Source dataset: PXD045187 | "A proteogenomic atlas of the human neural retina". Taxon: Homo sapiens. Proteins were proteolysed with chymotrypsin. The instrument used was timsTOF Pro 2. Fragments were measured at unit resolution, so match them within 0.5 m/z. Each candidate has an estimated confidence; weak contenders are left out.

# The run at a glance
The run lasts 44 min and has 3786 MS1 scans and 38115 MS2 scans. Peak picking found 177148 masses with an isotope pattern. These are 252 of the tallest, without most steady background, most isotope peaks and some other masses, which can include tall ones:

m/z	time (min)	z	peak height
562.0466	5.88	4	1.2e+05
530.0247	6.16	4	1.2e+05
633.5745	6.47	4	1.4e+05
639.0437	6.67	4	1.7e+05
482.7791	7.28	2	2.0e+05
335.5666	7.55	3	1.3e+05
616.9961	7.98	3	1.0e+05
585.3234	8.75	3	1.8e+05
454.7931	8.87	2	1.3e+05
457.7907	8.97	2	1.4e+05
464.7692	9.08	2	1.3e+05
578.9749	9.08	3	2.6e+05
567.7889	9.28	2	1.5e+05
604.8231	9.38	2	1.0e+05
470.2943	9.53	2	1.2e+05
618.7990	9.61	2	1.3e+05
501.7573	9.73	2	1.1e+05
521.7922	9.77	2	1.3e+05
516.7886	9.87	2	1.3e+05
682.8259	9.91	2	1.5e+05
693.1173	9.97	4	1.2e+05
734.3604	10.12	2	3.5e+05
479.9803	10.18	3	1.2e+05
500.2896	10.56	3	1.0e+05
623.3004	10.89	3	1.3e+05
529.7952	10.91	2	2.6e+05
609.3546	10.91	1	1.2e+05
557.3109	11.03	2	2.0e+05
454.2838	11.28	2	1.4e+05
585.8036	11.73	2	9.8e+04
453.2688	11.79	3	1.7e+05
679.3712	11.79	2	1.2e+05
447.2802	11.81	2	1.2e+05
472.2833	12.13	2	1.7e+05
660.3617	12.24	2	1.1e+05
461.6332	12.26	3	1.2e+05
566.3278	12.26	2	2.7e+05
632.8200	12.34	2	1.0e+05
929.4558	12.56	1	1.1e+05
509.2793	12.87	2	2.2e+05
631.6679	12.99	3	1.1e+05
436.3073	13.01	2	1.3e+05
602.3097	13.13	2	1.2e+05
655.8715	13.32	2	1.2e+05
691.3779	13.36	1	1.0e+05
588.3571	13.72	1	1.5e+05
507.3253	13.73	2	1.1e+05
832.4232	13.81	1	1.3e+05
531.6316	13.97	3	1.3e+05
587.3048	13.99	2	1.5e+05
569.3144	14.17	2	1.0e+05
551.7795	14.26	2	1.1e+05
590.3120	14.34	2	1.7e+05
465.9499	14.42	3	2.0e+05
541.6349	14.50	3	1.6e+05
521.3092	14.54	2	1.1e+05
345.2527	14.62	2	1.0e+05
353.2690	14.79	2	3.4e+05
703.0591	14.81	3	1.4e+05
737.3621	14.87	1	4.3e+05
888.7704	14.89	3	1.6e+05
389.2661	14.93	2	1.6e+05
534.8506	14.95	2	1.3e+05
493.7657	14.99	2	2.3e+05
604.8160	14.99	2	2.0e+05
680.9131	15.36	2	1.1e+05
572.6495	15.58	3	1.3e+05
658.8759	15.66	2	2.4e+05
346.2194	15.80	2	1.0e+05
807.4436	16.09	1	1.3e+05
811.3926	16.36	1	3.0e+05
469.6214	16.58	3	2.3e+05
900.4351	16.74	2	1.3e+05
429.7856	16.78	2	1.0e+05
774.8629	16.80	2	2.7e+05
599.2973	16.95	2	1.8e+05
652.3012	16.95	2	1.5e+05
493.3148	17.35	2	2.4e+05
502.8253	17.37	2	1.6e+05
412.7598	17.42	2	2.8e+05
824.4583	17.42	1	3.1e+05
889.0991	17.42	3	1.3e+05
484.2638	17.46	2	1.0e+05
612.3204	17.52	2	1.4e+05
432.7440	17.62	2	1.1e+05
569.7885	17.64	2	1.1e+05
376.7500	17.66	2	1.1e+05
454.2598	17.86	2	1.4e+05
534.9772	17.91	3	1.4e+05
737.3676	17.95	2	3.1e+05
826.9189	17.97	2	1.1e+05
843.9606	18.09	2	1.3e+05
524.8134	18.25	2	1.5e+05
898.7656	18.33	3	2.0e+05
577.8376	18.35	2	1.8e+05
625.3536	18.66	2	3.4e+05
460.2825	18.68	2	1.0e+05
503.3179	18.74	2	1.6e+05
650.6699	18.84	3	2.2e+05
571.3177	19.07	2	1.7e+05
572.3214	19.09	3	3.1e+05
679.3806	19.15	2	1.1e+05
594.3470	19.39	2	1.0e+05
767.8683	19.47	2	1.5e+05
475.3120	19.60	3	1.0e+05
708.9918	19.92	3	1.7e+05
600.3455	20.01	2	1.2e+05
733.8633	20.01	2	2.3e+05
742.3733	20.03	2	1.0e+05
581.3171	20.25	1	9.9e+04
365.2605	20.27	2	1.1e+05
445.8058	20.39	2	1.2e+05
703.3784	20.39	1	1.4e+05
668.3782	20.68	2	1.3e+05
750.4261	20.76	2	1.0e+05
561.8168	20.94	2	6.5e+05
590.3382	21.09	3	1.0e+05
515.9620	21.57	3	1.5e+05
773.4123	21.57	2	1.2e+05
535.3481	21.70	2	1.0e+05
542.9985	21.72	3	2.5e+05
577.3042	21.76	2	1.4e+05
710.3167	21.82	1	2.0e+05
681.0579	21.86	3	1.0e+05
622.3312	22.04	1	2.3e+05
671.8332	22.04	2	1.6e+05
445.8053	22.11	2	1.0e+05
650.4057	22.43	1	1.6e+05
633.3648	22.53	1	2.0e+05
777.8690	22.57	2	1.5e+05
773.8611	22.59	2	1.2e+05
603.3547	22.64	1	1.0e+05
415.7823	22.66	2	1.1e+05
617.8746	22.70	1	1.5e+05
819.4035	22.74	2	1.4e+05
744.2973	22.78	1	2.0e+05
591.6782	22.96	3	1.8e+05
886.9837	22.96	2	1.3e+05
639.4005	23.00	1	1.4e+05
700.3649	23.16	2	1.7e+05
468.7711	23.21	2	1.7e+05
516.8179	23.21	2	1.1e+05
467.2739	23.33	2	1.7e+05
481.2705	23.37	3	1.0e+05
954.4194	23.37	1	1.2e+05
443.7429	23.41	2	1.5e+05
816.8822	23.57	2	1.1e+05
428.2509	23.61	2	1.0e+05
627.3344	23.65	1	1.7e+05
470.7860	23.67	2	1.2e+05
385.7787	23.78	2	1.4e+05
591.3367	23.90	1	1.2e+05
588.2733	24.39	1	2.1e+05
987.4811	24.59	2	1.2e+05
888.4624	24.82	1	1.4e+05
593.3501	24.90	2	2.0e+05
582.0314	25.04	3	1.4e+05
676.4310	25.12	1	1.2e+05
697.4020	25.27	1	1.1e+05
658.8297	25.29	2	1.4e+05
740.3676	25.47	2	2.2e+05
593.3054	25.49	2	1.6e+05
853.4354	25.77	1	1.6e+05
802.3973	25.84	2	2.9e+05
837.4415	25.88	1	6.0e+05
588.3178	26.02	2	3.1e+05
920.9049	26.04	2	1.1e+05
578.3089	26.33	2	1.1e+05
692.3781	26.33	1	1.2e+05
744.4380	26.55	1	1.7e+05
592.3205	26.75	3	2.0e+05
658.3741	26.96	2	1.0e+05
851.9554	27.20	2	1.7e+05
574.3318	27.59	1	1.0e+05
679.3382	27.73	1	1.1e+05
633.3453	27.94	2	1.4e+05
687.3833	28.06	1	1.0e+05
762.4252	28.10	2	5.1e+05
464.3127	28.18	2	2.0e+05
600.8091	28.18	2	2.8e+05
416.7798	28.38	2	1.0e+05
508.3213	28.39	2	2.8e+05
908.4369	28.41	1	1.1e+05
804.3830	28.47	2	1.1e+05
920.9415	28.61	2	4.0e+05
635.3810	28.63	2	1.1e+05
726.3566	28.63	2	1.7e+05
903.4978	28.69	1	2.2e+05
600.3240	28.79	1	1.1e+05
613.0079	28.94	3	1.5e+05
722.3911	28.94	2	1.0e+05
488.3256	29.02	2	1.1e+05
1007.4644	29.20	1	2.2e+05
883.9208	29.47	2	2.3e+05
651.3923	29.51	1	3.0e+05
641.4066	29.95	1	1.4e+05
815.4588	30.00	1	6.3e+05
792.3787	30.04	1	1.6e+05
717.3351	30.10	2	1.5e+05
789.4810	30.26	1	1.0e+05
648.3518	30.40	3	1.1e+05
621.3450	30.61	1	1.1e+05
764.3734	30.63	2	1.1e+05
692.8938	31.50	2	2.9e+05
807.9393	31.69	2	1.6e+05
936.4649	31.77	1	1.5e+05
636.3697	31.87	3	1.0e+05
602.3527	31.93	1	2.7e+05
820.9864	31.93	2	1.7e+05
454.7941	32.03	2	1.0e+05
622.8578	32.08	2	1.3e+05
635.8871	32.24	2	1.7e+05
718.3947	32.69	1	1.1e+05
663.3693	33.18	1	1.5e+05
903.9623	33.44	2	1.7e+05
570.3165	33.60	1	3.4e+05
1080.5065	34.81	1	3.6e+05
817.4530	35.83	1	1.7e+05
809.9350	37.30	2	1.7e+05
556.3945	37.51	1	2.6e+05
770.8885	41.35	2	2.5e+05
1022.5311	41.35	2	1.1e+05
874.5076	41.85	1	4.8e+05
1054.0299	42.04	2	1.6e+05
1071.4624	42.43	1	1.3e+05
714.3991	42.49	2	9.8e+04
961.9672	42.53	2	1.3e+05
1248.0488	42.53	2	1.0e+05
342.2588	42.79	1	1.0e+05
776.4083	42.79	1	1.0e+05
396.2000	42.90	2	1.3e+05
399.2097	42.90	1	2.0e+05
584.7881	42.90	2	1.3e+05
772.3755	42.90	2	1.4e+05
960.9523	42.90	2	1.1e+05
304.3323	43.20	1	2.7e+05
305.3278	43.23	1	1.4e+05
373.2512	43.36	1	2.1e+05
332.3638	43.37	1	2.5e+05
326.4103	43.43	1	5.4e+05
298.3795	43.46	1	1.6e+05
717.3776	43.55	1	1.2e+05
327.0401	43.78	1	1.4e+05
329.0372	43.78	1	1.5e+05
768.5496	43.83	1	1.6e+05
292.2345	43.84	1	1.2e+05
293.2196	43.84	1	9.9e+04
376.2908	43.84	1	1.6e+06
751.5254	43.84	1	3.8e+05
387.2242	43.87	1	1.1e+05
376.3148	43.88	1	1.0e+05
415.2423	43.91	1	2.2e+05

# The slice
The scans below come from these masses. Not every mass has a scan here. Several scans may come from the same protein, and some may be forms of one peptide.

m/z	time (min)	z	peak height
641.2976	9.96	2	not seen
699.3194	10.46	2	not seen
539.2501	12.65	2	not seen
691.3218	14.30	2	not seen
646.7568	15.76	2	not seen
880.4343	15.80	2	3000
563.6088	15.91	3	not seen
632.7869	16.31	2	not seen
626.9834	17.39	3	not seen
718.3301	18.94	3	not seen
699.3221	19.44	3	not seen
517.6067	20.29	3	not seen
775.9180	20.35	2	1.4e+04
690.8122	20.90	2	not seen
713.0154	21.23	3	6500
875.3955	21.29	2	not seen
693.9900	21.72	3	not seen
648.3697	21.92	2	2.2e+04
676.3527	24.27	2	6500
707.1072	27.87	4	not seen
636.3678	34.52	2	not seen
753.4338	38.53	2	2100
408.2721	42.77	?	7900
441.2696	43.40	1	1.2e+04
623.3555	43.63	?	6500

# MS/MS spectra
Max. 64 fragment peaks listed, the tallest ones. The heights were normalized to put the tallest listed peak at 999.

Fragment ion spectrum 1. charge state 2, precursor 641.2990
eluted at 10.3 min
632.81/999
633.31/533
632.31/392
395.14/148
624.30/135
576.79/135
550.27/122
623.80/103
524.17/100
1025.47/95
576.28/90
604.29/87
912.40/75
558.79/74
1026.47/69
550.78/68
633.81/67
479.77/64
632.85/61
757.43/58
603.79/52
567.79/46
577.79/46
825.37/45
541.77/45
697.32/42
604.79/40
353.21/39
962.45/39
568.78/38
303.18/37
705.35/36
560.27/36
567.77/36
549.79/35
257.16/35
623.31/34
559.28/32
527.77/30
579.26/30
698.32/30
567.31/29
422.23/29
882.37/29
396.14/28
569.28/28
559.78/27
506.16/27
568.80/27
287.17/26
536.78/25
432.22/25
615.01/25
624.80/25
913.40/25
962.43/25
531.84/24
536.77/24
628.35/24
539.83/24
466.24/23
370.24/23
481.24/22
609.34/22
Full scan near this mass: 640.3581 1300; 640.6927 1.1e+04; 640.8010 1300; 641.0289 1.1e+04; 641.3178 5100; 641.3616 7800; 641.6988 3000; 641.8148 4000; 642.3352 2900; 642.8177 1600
Matched peaks: 303.18 is y(2) +HF; 432.22 is y(3) +E; 560.27 is y(4) +Q; 697.32 is y(5) +H; 825.37 is y(6) +Q; 912.40 is y(7) +S; 1025.47 is y(8) +I; 257.16 is b(2) +QQ; 370.24 is b(3) +I; 353.21 is b(3)-NH3; 567.31 is b(5)-H2O; 705.35 is b(6)-NH3; 962.45 is b(8)-NH3; 632.31 is precursor-H2O++; 913.40 is y(7) isotope; 1026.47 is y(8) isotope
Best candidate: QQISQHQEHF
Confidence: 0.99
Protein: UV excision repair protein RAD23 homolog B (RAD23B, P54727)

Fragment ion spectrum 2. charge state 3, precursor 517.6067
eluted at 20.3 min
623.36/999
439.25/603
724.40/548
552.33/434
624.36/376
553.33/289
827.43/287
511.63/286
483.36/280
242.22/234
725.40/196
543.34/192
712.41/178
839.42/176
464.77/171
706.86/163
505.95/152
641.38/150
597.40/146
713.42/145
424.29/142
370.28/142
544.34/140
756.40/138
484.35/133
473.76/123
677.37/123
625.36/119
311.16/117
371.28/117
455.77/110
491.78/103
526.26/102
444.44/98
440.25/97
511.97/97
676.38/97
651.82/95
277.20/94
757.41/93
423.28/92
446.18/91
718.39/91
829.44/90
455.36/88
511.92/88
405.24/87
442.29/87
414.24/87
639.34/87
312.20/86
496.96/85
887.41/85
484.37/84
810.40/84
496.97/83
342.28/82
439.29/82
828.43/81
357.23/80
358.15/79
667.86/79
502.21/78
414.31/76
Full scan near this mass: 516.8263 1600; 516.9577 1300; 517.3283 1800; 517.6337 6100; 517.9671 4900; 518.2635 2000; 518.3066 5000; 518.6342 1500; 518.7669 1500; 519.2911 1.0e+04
Matched peaks: 311.16 is y(2) +EY; 439.25 is y(3) +K; 552.33 is y(4) +L; 623.36 is y(5) +A; 724.40 is y(6) +T; 839.42 is y(7) +D; 370.28 is b(4); 483.36 is b(5) +L; 242.22 is b(5)++; 597.40 is b(6) +N; 712.41 is b(7) +D; 827.43 is b(8) +D; 464.77 is b(9)++ +T; 342.28 is a(4); 455.36 is a(5); 624.36 is y(5) isotope; 725.40 is y(6) isotope; 828.43 is b(8) isotope
Best candidate: AGKILNDDTALKEY
Confidence: 0.99
Protein: UV excision repair protein RAD23 homolog B (RAD23B, P54727)

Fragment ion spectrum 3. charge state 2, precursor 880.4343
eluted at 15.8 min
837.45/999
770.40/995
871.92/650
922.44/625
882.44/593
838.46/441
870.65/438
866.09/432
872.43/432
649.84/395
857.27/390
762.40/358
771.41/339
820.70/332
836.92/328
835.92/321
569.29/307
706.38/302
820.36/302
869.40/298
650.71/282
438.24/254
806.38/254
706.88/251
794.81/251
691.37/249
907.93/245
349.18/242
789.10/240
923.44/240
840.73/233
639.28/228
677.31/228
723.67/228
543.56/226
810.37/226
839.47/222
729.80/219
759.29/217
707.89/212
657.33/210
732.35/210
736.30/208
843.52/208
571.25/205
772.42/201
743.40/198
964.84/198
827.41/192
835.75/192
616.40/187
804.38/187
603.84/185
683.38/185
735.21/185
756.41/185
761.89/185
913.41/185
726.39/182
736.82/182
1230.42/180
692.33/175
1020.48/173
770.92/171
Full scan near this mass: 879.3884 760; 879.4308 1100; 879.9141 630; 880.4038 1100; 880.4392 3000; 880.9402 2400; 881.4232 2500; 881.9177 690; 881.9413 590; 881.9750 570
Matched peaks: 349.18 is y(3) +QMA; 677.31 is y(6) +SQI; 806.38 is y(7) +E; 649.84 is b(11)++; 706.38 is b(12)++ +I; 770.40 is b(13)++ +Q; 835.92 is b(14)++ +M
Best candidate: RLPKNETDESQIQMA
Confidence: 0.99
Protein: Complexin-3 (CPLX3, Q8WVH0)

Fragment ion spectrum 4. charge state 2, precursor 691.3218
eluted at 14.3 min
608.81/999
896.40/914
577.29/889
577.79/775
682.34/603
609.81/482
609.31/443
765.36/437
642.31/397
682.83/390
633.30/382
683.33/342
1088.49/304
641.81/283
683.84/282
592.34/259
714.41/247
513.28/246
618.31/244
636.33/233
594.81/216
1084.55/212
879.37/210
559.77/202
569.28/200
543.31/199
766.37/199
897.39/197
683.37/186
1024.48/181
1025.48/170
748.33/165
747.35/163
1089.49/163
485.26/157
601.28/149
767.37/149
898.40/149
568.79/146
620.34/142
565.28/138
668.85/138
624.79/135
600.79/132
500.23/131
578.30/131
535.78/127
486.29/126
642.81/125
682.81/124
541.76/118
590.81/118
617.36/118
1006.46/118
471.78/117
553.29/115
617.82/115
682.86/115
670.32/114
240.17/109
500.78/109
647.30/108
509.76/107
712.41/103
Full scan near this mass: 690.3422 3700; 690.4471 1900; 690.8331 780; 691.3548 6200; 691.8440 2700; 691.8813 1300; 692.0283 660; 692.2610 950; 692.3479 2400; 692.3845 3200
Matched peaks: 636.33 is y(5); 765.36 is y(6) +E; 896.40 is y(7) +M; 1024.48 is y(8) +K; 577.29 is y(9)++ +E; 641.81 is y(10)++ +E; 617.36 is b(5); 1088.49 is b(9); 608.81 is b(10)++ +Q; 618.31 is y(5)-H2O; 747.35 is y(6)-H2O; 748.33 is y(6)-NH3; 879.37 is y(7)-NH3; 1006.46 is y(8)-H2O; 682.34 is precursor-H2O++; 766.37 is y(6) isotope; 897.39 is y(7) isotope; 1089.49 is b(9) isotope
Best candidate: VEEKMERDAQF
Confidence: 0.99
Protein: Complexin-3 (CPLX3, Q8WVH0)

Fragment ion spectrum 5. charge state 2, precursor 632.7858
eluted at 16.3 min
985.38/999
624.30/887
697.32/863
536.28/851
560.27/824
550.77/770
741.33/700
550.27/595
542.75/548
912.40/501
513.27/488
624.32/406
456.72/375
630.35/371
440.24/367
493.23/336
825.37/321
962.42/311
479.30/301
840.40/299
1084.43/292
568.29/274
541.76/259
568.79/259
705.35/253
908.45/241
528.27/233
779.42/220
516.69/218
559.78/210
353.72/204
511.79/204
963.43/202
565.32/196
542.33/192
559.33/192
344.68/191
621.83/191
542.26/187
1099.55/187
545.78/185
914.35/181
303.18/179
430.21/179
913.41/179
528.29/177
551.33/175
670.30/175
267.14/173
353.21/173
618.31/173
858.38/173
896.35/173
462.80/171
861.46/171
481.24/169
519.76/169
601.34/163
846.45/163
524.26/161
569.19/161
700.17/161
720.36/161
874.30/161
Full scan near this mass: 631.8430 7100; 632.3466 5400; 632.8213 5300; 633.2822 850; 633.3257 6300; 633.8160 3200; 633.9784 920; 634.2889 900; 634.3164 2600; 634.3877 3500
Compared with scan 1, the neutral mass is about 17.03 Da lighter. Shared peaks include that scan's y(2), y(4), y(5), y(6) and y(7). Shifted by that mass: scan 1's b(3) to 353.21.
Matched peaks: 303.18 is y(2) +HF; 560.27 is y(4) +QE; 697.32 is y(5) +H; 825.37 is y(6) +Q; 912.40 is y(7) +S; 456.72 is y(7)++; 513.27 is y(8)++ +I; 353.21 is b(3) +[Gln->pyro-Glu]-QQI; 440.24 is b(4) +S; 568.29 is b(5) +Q; 705.35 is b(6) +H; 962.42 is b(8) +QE; 1099.55 is b(9) +H; 542.26 is y(4)-H2O; 550.27 is b(5)-H2O or b(9)++; 913.41 is y(7) isotope; 963.43 is b(8) isotope
Best candidate: [Gln->pyro-Glu]-QQISQHQEHF
Confidence: 0.99
Protein: UV excision repair protein RAD23 homolog B (RAD23B, P54727)

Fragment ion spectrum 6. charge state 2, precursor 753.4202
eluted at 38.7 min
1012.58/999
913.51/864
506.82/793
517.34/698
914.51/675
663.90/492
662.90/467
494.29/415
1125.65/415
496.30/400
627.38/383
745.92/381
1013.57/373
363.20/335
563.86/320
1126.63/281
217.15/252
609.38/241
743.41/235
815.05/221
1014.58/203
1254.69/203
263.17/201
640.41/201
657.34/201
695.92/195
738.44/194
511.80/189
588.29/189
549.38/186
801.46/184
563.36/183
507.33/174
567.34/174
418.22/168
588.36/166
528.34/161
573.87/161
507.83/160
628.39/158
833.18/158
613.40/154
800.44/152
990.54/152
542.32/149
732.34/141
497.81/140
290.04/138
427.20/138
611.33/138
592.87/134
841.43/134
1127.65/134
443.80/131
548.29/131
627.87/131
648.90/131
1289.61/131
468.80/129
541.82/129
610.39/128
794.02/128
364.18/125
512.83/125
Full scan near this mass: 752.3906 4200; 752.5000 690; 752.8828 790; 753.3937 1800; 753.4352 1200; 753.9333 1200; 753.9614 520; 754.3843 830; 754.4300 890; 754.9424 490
Matched peaks: 494.29 is y(4); 517.34 is b(5); 743.41 is b(7) +PE; 800.44 is b(8) +G; 913.51 is b(9) +L; 1012.58 is b(10) +V; 506.82 is b(10)++; 1125.65 is b(11) +I; 563.36 is b(11)++; 627.38 is b(12)++ +Q; 662.90 is b(13)++ +A; 363.20 is y(3)-H2O; 1013.57 is b(10) isotope; 1126.63 is b(11) isotope
Best candidate: KALGFPEGLVIQAY
Confidence: 0.99
Protein: UV excision repair protein RAD23 homolog B (RAD23B, P54727)

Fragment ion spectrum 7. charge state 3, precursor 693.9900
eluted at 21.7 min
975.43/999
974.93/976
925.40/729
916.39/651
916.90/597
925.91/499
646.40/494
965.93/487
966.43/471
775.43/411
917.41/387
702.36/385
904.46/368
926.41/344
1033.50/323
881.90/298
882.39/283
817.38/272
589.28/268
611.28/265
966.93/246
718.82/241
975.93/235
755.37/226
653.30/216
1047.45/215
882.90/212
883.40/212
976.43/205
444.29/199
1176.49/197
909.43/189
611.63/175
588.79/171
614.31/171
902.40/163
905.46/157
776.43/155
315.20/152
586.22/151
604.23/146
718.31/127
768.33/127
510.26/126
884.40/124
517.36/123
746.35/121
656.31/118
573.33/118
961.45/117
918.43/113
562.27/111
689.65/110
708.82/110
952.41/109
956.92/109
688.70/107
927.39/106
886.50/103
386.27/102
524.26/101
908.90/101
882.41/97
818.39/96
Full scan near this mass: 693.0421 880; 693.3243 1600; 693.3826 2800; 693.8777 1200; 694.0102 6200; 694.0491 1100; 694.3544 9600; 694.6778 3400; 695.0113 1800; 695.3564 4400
Matched peaks: 517.36 is y(5); 646.40 is y(6) +E; 775.43 is y(7) +E; 904.46 is y(8) +E; 1033.50 is y(9) +E; 444.29 is b(4); 573.33 is b(5) +E; 702.36 is b(6) +E; 817.38 is b(7) +D; 1047.45 is b(9) +TE; 524.26 is b(9)++; 1176.49 is b(10) +E; 588.79 is b(10)++; 653.30 is b(11)++ +E; 881.90 is b(15)++; 925.40 is b(16)++ +S; 975.43 is b(17)++ +V; 886.50 is y(8)-H2O; 708.82 is b(12)-H2O++; 916.39 is b(16)-H2O++; 965.93 is b(17)-H2O++; 776.43 is y(7) isotope; 818.39 is b(7) isotope; 905.46 is y(8) isotope
Best candidate: AKMIEEDTEEEEEKASVL
Confidence: 0.99
Protein: Complexin-3 (CPLX3, Q8WVH0)

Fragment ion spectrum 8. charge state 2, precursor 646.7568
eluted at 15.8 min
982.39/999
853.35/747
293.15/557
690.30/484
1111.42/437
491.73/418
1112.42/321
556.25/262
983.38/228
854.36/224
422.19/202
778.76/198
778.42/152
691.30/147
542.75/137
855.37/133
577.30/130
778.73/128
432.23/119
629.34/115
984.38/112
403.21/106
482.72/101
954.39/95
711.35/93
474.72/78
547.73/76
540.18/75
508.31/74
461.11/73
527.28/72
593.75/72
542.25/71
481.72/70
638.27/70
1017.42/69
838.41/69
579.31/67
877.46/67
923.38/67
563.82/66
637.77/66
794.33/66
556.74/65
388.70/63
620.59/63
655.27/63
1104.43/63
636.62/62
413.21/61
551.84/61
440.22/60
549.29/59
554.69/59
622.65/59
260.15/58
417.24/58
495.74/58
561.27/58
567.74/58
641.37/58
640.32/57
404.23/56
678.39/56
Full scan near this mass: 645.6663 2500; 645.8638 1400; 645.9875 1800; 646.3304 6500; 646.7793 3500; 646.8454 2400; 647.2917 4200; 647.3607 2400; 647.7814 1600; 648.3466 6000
Matched peaks: 440.22 is y(3) +EEY; 1017.42 is y(7); 1104.43 is y(8) +S; 432.23 is b(4); 561.27 is b(5) +E; 690.30 is b(6) +E; 853.35 is b(7) +Y; 982.39 is b(8) +E; 491.73 is b(8)++; 1111.42 is b(9) +E; 556.25 is b(9)++; 293.15 is y(2)-H2O; 422.19 is y(3)-H2O; 954.39 is a(8); 637.77 is precursor-H2O++; 691.30 is b(6) isotope; 854.36 is b(7) isotope; 983.38 is b(8) isotope; 1112.42 is b(9) isotope
Best candidate: GMSREEYEEY
Confidence: 0.99
Protein: Complexin-3 (CPLX3, Q8WVH0)

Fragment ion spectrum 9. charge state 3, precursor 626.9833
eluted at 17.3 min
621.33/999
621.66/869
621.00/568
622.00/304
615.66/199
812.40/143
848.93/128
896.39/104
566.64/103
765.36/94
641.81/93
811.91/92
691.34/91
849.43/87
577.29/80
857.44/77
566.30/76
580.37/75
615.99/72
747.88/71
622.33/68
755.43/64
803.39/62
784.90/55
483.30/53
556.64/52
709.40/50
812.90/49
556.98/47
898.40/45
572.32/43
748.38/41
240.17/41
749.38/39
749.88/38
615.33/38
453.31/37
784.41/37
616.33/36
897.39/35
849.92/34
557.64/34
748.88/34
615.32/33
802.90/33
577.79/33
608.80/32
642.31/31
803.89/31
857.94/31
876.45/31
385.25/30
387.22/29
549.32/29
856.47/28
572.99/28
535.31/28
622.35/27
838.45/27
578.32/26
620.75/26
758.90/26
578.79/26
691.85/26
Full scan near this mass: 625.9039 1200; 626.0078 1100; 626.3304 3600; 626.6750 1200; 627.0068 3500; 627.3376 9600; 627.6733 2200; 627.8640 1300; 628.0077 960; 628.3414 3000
Against scan 4, this peptide measures about 497.30 Da heavier. The peaks in common include that scan's y(6), y(7), y(9)++ and y(10)++.
Matched peaks: 765.36 is y(6); 896.39 is y(7) +M; 577.29 is y(9)++ +EK; 641.81 is y(10)++ +E; 811.91 is y(13)++ +QLV; 385.25 is b(3) +QKQ; 691.34 is y(11)++ or b(11)-H2O++; 621.33 is precursor-H2O+++; 897.39 is y(7) isotope
Best candidate: QKQLVEEKMERDAQF
Confidence: 0.99
Protein: Complexin-3 (CPLX3, Q8WVH0)

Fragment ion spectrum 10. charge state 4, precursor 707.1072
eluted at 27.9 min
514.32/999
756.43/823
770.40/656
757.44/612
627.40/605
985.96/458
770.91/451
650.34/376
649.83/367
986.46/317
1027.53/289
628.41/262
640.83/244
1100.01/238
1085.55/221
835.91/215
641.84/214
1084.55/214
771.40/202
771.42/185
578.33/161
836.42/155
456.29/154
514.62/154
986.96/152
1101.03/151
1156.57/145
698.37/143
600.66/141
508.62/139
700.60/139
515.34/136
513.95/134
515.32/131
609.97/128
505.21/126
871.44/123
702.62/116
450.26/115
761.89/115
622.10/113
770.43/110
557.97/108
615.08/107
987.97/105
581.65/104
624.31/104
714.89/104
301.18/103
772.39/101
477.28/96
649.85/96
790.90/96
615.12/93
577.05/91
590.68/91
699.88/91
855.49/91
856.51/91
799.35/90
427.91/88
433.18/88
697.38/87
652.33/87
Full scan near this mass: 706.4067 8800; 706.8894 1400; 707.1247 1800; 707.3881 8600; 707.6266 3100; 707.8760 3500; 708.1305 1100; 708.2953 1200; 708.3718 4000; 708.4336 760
Compared with scan 3, this peptide measures about 1065.55 Da heavier. The peaks in common include scan 3's b(11)++, b(13)++ and b(14)++.
Matched peaks: 514.32 is y(4); 627.40 is y(5) +L; 756.43 is y(6) +E; 855.49 is y(7) +V; 1027.53 is y(9) +GD; 1084.55 is y(10) +G; 578.33 is y(11)++ +A; 649.83 is b(11)++; 770.40 is b(13)++ +IQ; 835.91 is b(14)++ +M; 871.44 is b(15)++ +A; 985.96 is b(18)++ +GGD; 1156.57 is b(21)++ +VEL; 697.38 is b(12)-H2O++; 1100.01 is b(20)++ or y(20)-H2O++; 702.62 is precursor-H2O++++; 628.41 is y(5) isotope
Best candidate: RLPKNETDESQIQMAGGDVELPREL
Confidence: 0.90
Protein: Complexin-3 (CPLX3, Q8WVH0)

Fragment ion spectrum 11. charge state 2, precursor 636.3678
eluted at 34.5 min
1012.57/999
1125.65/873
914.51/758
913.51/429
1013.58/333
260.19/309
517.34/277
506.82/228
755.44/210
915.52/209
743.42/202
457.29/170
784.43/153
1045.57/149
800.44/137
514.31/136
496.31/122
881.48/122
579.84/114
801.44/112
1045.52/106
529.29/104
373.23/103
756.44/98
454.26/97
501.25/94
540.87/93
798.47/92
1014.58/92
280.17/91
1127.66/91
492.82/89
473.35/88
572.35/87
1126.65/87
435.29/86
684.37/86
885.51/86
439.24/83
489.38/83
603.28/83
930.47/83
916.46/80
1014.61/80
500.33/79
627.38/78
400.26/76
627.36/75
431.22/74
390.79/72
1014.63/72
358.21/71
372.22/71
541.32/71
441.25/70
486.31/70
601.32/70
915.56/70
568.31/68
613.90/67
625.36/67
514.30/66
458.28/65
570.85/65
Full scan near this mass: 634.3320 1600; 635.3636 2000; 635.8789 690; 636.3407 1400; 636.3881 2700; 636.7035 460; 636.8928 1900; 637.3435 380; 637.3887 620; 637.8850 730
Compared with scan 6, this peptide measures about 234.10 Da lighter. Recurring here: scan 6's b(5), b(7), b(8), b(9), b(10), b(10)++ and b(11). Moved by the same mass: scan 6's y(4) to 260.19 (y(2) here).
Matched peaks: 260.19 is y(2) +IQ; 529.29 is y(5) +GLV; 755.44 is y(7) +PE; 517.34 is b(5); 743.42 is b(7) +PE; 372.22 is b(7)++; 800.44 is b(8) +G; 913.51 is b(9) +L; 457.29 is b(9)++; 1012.57 is b(10) +V; 506.82 is b(10)++; 1125.65 is b(11) +I; 454.26 is y(4)-H2O; 500.33 is b(5)-NH3; 489.38 is a(5); 885.51 is y(8)-NH3 or a(9); 627.38 is precursor-H2O++; 756.44 is y(7) isotope; 1013.58 is b(10) isotope
Best candidate: KALGFPEGLVIQ
Confidence: 0.99
Protein: UV excision repair protein RAD23 homolog B (RAD23B, P54727)

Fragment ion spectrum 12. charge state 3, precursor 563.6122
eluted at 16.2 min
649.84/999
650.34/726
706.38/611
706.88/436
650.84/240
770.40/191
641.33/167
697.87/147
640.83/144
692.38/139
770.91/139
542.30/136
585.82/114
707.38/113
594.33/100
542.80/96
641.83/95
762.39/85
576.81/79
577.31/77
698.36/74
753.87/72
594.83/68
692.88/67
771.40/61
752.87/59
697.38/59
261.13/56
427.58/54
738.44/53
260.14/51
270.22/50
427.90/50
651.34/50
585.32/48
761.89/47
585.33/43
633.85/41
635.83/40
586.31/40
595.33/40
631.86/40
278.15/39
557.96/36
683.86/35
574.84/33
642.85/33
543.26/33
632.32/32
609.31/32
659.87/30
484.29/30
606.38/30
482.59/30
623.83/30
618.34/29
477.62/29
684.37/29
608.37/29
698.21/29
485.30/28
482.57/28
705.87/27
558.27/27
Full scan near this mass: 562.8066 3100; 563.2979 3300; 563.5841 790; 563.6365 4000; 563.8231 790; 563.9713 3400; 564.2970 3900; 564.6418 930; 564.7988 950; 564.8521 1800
Against scan 3, this peptide measures about 71.04 Da lighter. Shared peaks include that scan's b(11)++, b(12)++ and b(13)++. Moved by the same mass: that scan's y(3) to 278.15 (y(2) here), y(6) to 606.38 (y(5) here).
Matched peaks: 278.15 is y(2) +QM; 606.38 is y(5) +SQI; 270.22 is b(2) +RL; 609.31 is b(5) +PKN; 738.44 is b(6) +E; 542.30 is b(9)++ +TDE; 585.82 is b(10)++ +S; 649.84 is b(11)++ +Q; 706.38 is b(12)++ +I; 770.40 is b(13)++ +Q; 640.83 is b(11)-H2O++
Best candidate: RLPKNETDESQIQM
Confidence: 0.99
Protein: Complexin-3 (CPLX3, Q8WVH0)

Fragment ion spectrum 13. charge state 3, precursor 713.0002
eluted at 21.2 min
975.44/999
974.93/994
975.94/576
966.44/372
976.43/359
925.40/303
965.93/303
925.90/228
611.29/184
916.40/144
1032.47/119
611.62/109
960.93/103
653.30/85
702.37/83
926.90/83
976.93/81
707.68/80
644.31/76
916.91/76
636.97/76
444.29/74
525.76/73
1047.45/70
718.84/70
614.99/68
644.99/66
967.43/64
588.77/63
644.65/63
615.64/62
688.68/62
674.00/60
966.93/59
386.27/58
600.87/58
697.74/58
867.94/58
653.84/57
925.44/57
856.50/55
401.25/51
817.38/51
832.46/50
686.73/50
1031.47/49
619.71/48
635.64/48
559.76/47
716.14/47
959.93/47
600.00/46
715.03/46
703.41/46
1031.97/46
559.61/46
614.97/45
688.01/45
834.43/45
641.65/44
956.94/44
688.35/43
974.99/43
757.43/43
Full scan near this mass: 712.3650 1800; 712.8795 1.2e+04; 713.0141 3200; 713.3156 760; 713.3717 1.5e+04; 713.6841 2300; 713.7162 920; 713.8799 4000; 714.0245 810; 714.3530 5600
Compared with scan 7, this peptide measures about 57.03 Da heavier. Shared peaks include that scan's b(4), b(6), b(7), b(9), b(11)++, b(16)++ and b(17)++. Shifted by that mass: that scan's y(7) to 832.46 (y(8) here).
Matched peaks: 832.46 is y(8); 444.29 is b(4); 702.37 is b(6) +EE; 817.38 is b(7) +D; 1047.45 is b(9) +TE; 653.30 is b(11)++ +EE; 925.40 is b(16)++; 975.44 is b(17)++ +V; 916.40 is b(16)-H2O++; 965.93 is b(17)-H2O++
Best candidate: AKMIEEDTEEEEEKASVLG
Confidence: 0.99
Protein: Complexin-3 (CPLX3, Q8WVH0)

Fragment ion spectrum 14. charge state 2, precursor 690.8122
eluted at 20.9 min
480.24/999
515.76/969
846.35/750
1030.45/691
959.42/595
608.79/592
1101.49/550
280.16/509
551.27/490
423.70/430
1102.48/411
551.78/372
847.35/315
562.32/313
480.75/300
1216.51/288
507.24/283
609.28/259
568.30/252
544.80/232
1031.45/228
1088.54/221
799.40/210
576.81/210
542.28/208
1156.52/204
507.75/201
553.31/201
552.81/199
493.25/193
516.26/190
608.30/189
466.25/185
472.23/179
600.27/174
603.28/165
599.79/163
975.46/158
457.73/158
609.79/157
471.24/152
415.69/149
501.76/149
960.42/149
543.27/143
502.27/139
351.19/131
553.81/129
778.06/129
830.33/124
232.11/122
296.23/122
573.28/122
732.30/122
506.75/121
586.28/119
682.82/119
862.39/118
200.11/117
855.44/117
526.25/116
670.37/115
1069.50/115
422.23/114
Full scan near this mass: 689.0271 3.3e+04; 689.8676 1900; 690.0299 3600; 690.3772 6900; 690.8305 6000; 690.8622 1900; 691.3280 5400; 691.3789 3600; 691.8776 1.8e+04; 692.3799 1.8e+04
Matched peaks: 280.16 is y(2) +NF; 351.19 is y(3) +A; 422.23 is y(4) +A; 232.11 is b(2) +AC[Carbamidomethyl]; 603.28 is b(5) +EKN; 732.30 is b(6) +E; 846.35 is b(7) +N; 423.70 is b(7)++; 959.42 is b(8) +L; 480.24 is b(8)++; 1030.45 is b(9) +A; 515.76 is b(9)++; 1101.49 is b(10) +A; 551.27 is b(10)++; 471.24 is b(4)-H2O; 472.23 is b(4)-NH3; 586.28 is b(5)-NH3; 847.35 is b(7) isotope; 960.42 is b(8) isotope; 1031.45 is b(9) isotope; 1102.48 is b(10) isotope
Best candidate: AC[Carbamidomethyl]EKNENLAANF
Confidence: 0.99
Protein: UV excision repair protein RAD23 homolog B (RAD23B, P54727) (or a close relative)

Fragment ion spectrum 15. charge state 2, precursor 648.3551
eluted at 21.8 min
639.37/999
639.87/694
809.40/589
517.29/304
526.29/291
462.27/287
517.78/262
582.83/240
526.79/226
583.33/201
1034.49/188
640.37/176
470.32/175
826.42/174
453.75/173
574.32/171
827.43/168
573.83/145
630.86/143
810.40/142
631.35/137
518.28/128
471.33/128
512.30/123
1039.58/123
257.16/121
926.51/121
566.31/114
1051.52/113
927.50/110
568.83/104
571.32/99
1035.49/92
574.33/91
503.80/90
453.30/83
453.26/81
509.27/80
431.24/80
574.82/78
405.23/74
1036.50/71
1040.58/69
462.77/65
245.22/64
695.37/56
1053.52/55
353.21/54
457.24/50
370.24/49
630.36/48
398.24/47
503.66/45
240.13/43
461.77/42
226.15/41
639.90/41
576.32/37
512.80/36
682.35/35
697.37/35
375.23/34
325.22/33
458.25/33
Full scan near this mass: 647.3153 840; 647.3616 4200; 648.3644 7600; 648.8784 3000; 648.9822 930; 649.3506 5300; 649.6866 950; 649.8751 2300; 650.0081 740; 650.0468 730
Matched peaks: 245.22 is y(2) +LL; 470.32 is y(4) +PQ; 926.51 is y(8); 1039.58 is y(9) +I; 257.16 is b(2) +QQ; 370.24 is b(3) +I; 583.33 is b(5) +GR; 826.42 is b(7) +EN; 462.27 is b(8)++ +P; 1051.52 is b(9) +Q; 526.29 is b(9)++; 582.83 is b(10)++ +L; 453.30 is y(4)-NH3; 240.13 is b(2)-NH3; 353.21 is b(3)-NH3; 566.31 is b(5)-NH3; 809.40 is b(7)-NH3; 1034.49 is b(9)-NH3; 517.29 is b(9)-H2O++; 639.37 is precursor-H2O++; 810.40 is b(7)-NH3 isotope; 1035.49 is b(9)-NH3 isotope; 1040.58 is y(9) isotope
Best candidate: QQIGRENPQLL
Confidence: 0.99
Protein: UV excision repair protein RAD23 homolog B (RAD23B, P54727)

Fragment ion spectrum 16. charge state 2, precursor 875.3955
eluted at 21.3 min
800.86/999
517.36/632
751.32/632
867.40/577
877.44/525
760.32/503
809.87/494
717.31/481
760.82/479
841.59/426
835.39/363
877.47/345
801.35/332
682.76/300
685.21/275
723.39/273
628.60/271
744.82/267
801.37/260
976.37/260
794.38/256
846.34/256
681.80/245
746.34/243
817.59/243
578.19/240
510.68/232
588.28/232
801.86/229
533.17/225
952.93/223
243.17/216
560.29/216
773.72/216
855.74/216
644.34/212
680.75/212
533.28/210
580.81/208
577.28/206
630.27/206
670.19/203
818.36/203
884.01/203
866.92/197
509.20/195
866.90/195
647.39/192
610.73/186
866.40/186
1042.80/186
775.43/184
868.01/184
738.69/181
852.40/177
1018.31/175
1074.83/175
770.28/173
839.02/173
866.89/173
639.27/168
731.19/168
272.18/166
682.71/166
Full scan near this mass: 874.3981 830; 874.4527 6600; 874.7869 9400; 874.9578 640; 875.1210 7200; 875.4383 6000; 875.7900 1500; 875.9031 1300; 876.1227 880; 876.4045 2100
Relative to scan 7, the neutral mass is about 330.17 Da lighter. The peaks in common include scan 7's y(5) and y(7). Shifted by that mass, divided by the ion's charge: that scan's b(5) to 243.17 (b(2) here), b(9) to 717.31 (b(6) here), b(10) to 846.34 (b(7) here), b(16)++ to 760.32 (b(13)++ here).
Matched peaks: 517.36 is y(5); 775.43 is y(7) +EE; 243.17 is b(2) +IE; 588.28 is b(5) +EDT; 717.31 is b(6) +E; 846.34 is b(7) +E; 760.32 is b(13)++; 560.29 is a(5); 809.87 is b(14)++ or y(14)-H2O++; 866.40 is precursor-H2O++
Best candidate: IEEDTEEEEEKASVL
Confidence: 0.99
Protein: Complexin-3 (CPLX3, Q8WVH0)

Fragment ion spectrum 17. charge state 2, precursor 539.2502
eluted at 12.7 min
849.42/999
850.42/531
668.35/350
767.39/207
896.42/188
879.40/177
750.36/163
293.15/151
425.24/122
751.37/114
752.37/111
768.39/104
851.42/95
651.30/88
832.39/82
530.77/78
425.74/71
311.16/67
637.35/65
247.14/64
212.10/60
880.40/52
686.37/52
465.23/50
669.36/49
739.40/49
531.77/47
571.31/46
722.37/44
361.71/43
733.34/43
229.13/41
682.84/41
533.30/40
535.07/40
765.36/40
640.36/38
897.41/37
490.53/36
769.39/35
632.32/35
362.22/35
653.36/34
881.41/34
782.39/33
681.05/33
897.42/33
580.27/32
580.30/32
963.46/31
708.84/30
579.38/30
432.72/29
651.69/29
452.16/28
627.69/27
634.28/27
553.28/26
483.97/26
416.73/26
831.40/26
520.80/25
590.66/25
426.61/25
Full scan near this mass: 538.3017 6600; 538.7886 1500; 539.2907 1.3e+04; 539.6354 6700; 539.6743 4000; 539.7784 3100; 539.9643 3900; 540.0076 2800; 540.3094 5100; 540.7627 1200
Matched peaks: 311.16 is y(2) +EY; 637.35 is y(5) +RAV; 752.37 is y(6) +D; 849.42 is y(7) +P; 425.24 is y(7)++; 963.46 is y(8) +N; 229.13 is b(2) +NN; 668.35 is b(6); 767.39 is b(7) +V; 896.42 is b(8) +E; 293.15 is y(2)-H2O; 831.40 is y(7)-H2O; 832.39 is y(7)-NH3; 212.10 is b(2)-NH3; 580.27 is b(5)-NH3; 651.30 is b(6)-NH3; 750.36 is b(7)-NH3; 879.40 is b(8)-NH3; 640.36 is a(6); 739.40 is a(7); 669.36 is b(6) isotope; 768.39 is b(7) isotope; 850.42 is y(7) isotope; 880.40 is b(8)-NH3 isotope; 897.41 is b(8) isotope
Best candidate: NNPDRAVEY
Confidence: 0.99
Protein: UV excision repair protein RAD23 homolog B (RAD23B, P54727)

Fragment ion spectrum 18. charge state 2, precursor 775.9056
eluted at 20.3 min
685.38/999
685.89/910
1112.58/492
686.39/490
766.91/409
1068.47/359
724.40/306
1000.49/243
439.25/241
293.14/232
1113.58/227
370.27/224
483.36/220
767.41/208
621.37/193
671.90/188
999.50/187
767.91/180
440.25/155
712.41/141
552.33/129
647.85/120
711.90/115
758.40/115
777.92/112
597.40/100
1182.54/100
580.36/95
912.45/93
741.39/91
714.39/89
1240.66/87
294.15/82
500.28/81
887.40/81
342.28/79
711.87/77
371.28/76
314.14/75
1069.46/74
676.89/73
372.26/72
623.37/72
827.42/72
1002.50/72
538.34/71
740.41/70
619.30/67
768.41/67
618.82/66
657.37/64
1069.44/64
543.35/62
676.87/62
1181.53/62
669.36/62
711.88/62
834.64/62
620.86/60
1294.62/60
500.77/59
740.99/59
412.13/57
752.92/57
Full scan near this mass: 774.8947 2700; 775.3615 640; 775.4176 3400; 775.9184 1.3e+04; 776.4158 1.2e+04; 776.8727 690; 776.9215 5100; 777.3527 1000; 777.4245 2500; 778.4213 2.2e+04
Same neutral mass as scan 2, in a different charge state and at about the same time. The peaks in common include that scan's b(5), b(6), b(7), b(8), y(3), y(4), y(5) and y(6).
Matched peaks: 439.25 is y(3) +KEY; 552.33 is y(4) +L; 623.37 is y(5) +A; 724.40 is y(6) +T; 1068.47 is y(9) +NDD; 1181.53 is y(10) +L; 1294.62 is y(11) +I; 647.85 is y(11)++; 711.90 is y(12)++ +K; 740.41 is y(13)++ +G; 370.27 is b(4); 483.36 is b(5) +L; 597.40 is b(6) +N; 712.41 is b(7) +D; 827.42 is b(8) +D; 999.50 is b(10) +TA; 500.28 is b(10)++; 1112.58 is b(11) +L; 1240.66 is b(12) +K; 620.86 is b(12)++; 685.38 is b(13)++ +E; 293.14 is y(2)-H2O; 580.36 is b(6)-NH3; 342.28 is a(4); 766.91 is precursor-H2O++; 371.28 is b(4) isotope; 1069.44 is y(9) isotope; 1113.58 is b(11) isotope
Best candidate: AGKILNDDTALKEY
Confidence: 0.99
Protein: UV excision repair protein RAD23 homolog B (RAD23B, P54727)

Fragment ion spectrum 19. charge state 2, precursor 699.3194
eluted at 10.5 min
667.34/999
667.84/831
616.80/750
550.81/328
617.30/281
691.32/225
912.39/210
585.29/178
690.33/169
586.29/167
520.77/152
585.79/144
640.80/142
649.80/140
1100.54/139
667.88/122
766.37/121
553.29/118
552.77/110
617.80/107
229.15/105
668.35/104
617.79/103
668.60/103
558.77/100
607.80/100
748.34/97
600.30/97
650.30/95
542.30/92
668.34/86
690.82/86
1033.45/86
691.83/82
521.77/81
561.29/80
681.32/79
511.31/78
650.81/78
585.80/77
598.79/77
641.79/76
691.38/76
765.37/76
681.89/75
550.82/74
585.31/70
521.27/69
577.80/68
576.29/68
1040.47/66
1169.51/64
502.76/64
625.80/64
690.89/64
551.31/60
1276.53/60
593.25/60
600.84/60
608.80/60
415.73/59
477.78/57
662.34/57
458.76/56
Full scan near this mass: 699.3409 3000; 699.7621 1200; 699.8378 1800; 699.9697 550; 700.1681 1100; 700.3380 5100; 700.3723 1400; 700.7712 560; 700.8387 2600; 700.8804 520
Relative to scan 4, this peptide measures about 16.00 Da heavier. The peaks in common include scan 4's y(6). Shifted by that mass, divided by the ion's charge: that scan's b(10)++ to 616.80, y(7) to 912.39, y(8) to 1040.47, y(9)++ to 585.29, y(10)++ to 649.80.
Matched peaks: 765.37 is y(6); 912.39 is y(7) +M[Oxidation]; 1040.47 is y(8) +K; 520.77 is y(8)++; 1169.51 is y(9) +E; 585.29 is y(9)++; 649.80 is y(10)++ +E; 229.15 is b(2) +VE; 1033.45 is b(8); 552.77 is b(9)++ +A; 616.80 is b(10)++ +Q; 748.34 is y(6)-NH3; 690.33 is precursor-H2O++
Best candidate: VEEKM[Oxidation]ERDAQF
Confidence: 0.99
Protein: Complexin-3 (CPLX3, Q8WVH0)

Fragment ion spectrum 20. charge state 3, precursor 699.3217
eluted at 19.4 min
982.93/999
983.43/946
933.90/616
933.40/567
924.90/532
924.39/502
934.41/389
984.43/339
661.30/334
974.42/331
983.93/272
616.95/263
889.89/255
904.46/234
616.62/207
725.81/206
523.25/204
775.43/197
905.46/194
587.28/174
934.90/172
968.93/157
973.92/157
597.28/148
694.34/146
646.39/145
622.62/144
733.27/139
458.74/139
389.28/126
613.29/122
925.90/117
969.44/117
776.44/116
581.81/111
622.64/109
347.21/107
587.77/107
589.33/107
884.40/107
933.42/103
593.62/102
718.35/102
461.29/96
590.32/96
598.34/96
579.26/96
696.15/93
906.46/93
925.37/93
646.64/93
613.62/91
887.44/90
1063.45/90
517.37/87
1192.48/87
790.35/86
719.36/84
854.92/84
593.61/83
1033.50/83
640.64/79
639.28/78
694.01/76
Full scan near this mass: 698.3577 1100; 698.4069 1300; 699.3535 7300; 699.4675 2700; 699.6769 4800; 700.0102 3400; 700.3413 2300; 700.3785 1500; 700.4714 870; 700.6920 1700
Against scan 7, the neutral mass is about 16.00 Da heavier. Recurring here: that scan's y(6), y(7), y(8) and y(9). Moved by the same mass, divided by the ion's charge: scan 7's b(5) to 589.33, b(6) to 718.35, b(9) to 1063.45, b(10) to 1192.48, b(11)++ to 661.30.
Matched peaks: 389.28 is y(4); 646.39 is y(6) +EK; 775.43 is y(7) +E; 904.46 is y(8) +E; 1033.50 is y(9) +E; 581.81 is y(10)++ +E; 347.21 is b(3) +AKM[Oxidation]; 589.33 is b(5) +IE; 718.35 is b(6) +E; 1063.45 is b(9) +DTE; 1192.48 is b(10) +E; 661.30 is b(11)++ +E; 725.81 is b(12)++ +E; 790.35 is b(13)++ +E; 889.89 is b(15)++ +KA; 933.40 is b(16)++ +S; 982.93 is b(17)++ +V; 887.44 is y(8)-NH3; 924.39 is b(16)-H2O++; 517.37 is y(5) or y(9)++; 776.44 is y(7) isotope
Best candidate: AKM[Oxidation]IEEDTEEEEEKASVL
Confidence: 0.99
Protein: Complexin-3 (CPLX3, Q8WVH0)

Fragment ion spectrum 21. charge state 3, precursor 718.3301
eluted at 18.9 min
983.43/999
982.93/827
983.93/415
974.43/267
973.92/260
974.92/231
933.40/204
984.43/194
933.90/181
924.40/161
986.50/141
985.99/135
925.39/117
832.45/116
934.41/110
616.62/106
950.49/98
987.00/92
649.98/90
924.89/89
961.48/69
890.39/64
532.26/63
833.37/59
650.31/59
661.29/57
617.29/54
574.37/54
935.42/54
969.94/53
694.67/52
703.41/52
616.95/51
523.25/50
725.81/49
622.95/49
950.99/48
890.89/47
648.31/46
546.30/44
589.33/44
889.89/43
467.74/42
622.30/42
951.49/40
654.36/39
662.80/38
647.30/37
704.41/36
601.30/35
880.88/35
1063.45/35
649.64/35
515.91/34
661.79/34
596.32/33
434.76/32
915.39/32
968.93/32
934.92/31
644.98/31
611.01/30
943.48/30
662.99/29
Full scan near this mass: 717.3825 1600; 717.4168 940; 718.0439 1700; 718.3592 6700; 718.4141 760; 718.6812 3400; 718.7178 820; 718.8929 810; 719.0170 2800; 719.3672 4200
Relative to scan 13, this peptide measures about 15.99 Da heavier. The peaks in common include that scan's y(8). Moved by the same mass, divided by the ion's charge: that scan's b(9) to 1063.45, b(16)++ to 933.40, b(17)++ to 983.43.
Matched peaks: 574.37 is y(6); 703.41 is y(7) +E; 832.45 is y(8) +E; 961.48 is y(9) +E; 589.33 is b(5); 1063.45 is b(9); 933.40 is b(16)++; 983.43 is b(17)++ +V; 924.40 is b(16)-H2O++; 973.92 is b(17)-H2O++
Best candidate: AKM[Oxidation]IEEDTEEEEEKASVLG
Confidence: 0.99
Protein: Complexin-3 (CPLX3, Q8WVH0)

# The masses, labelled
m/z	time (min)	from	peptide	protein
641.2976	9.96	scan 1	QQISQHQEHF	RAD23B
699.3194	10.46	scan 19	VEEKM[Oxidation]ERDAQF	CPLX3
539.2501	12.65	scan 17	NNPDRAVEY	RAD23B
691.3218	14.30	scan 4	VEEKMERDAQF	CPLX3
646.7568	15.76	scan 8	GMSREEYEEY	CPLX3
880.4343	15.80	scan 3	RLPKNETDESQIQMA	CPLX3
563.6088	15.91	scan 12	RLPKNETDESQIQM	CPLX3
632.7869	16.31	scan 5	[Gln->pyro-Glu]-QQISQHQEHF	RAD23B
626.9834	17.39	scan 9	QKQLVEEKMERDAQF	CPLX3
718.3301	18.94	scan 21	AKM[Oxidation]IEEDTEEEEEKASVLG	CPLX3
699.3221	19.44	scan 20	AKM[Oxidation]IEEDTEEEEEKASVL	CPLX3
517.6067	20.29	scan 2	AGKILNDDTALKEY	RAD23B
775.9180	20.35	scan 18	AGKILNDDTALKEY	RAD23B
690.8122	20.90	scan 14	AC[Carbamidomethyl]EKNENLAANF	RAD23B (or a close relative)
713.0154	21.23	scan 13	AKMIEEDTEEEEEKASVLG	CPLX3
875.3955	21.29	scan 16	IEEDTEEEEEKASVL	CPLX3
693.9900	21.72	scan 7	AKMIEEDTEEEEEKASVL	CPLX3
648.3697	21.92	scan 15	QQIGRENPQLL	RAD23B
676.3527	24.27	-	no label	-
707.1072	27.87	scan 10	RLPKNETDESQIQMAGGDVELPREL	CPLX3
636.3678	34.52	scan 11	KALGFPEGLVIQ	RAD23B
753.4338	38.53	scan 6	KALGFPEGLVIQAY	RAD23B
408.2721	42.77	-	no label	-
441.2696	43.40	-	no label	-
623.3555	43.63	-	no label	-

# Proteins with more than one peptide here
- Scans 1, 2, 5, 6, 11, 14, 15, 17 and 18: 7 peptides of UV excision repair protein RAD23 homolog B (RAD23B, P54727). These scans cover residues 49-62, 216-224, 304-324, 374-387 and 389-400 of its 409 residues. 1 of the peptides could also come from a close relative.
- Scans 3, 4, 7, 8, 9, 10, 12, 13, 16, 19, 20 and 21: 9 peptides of Complexin-3 (CPLX3, Q8WVH0). These scans cover residues 38-62 and 81-124 of its 158 residues.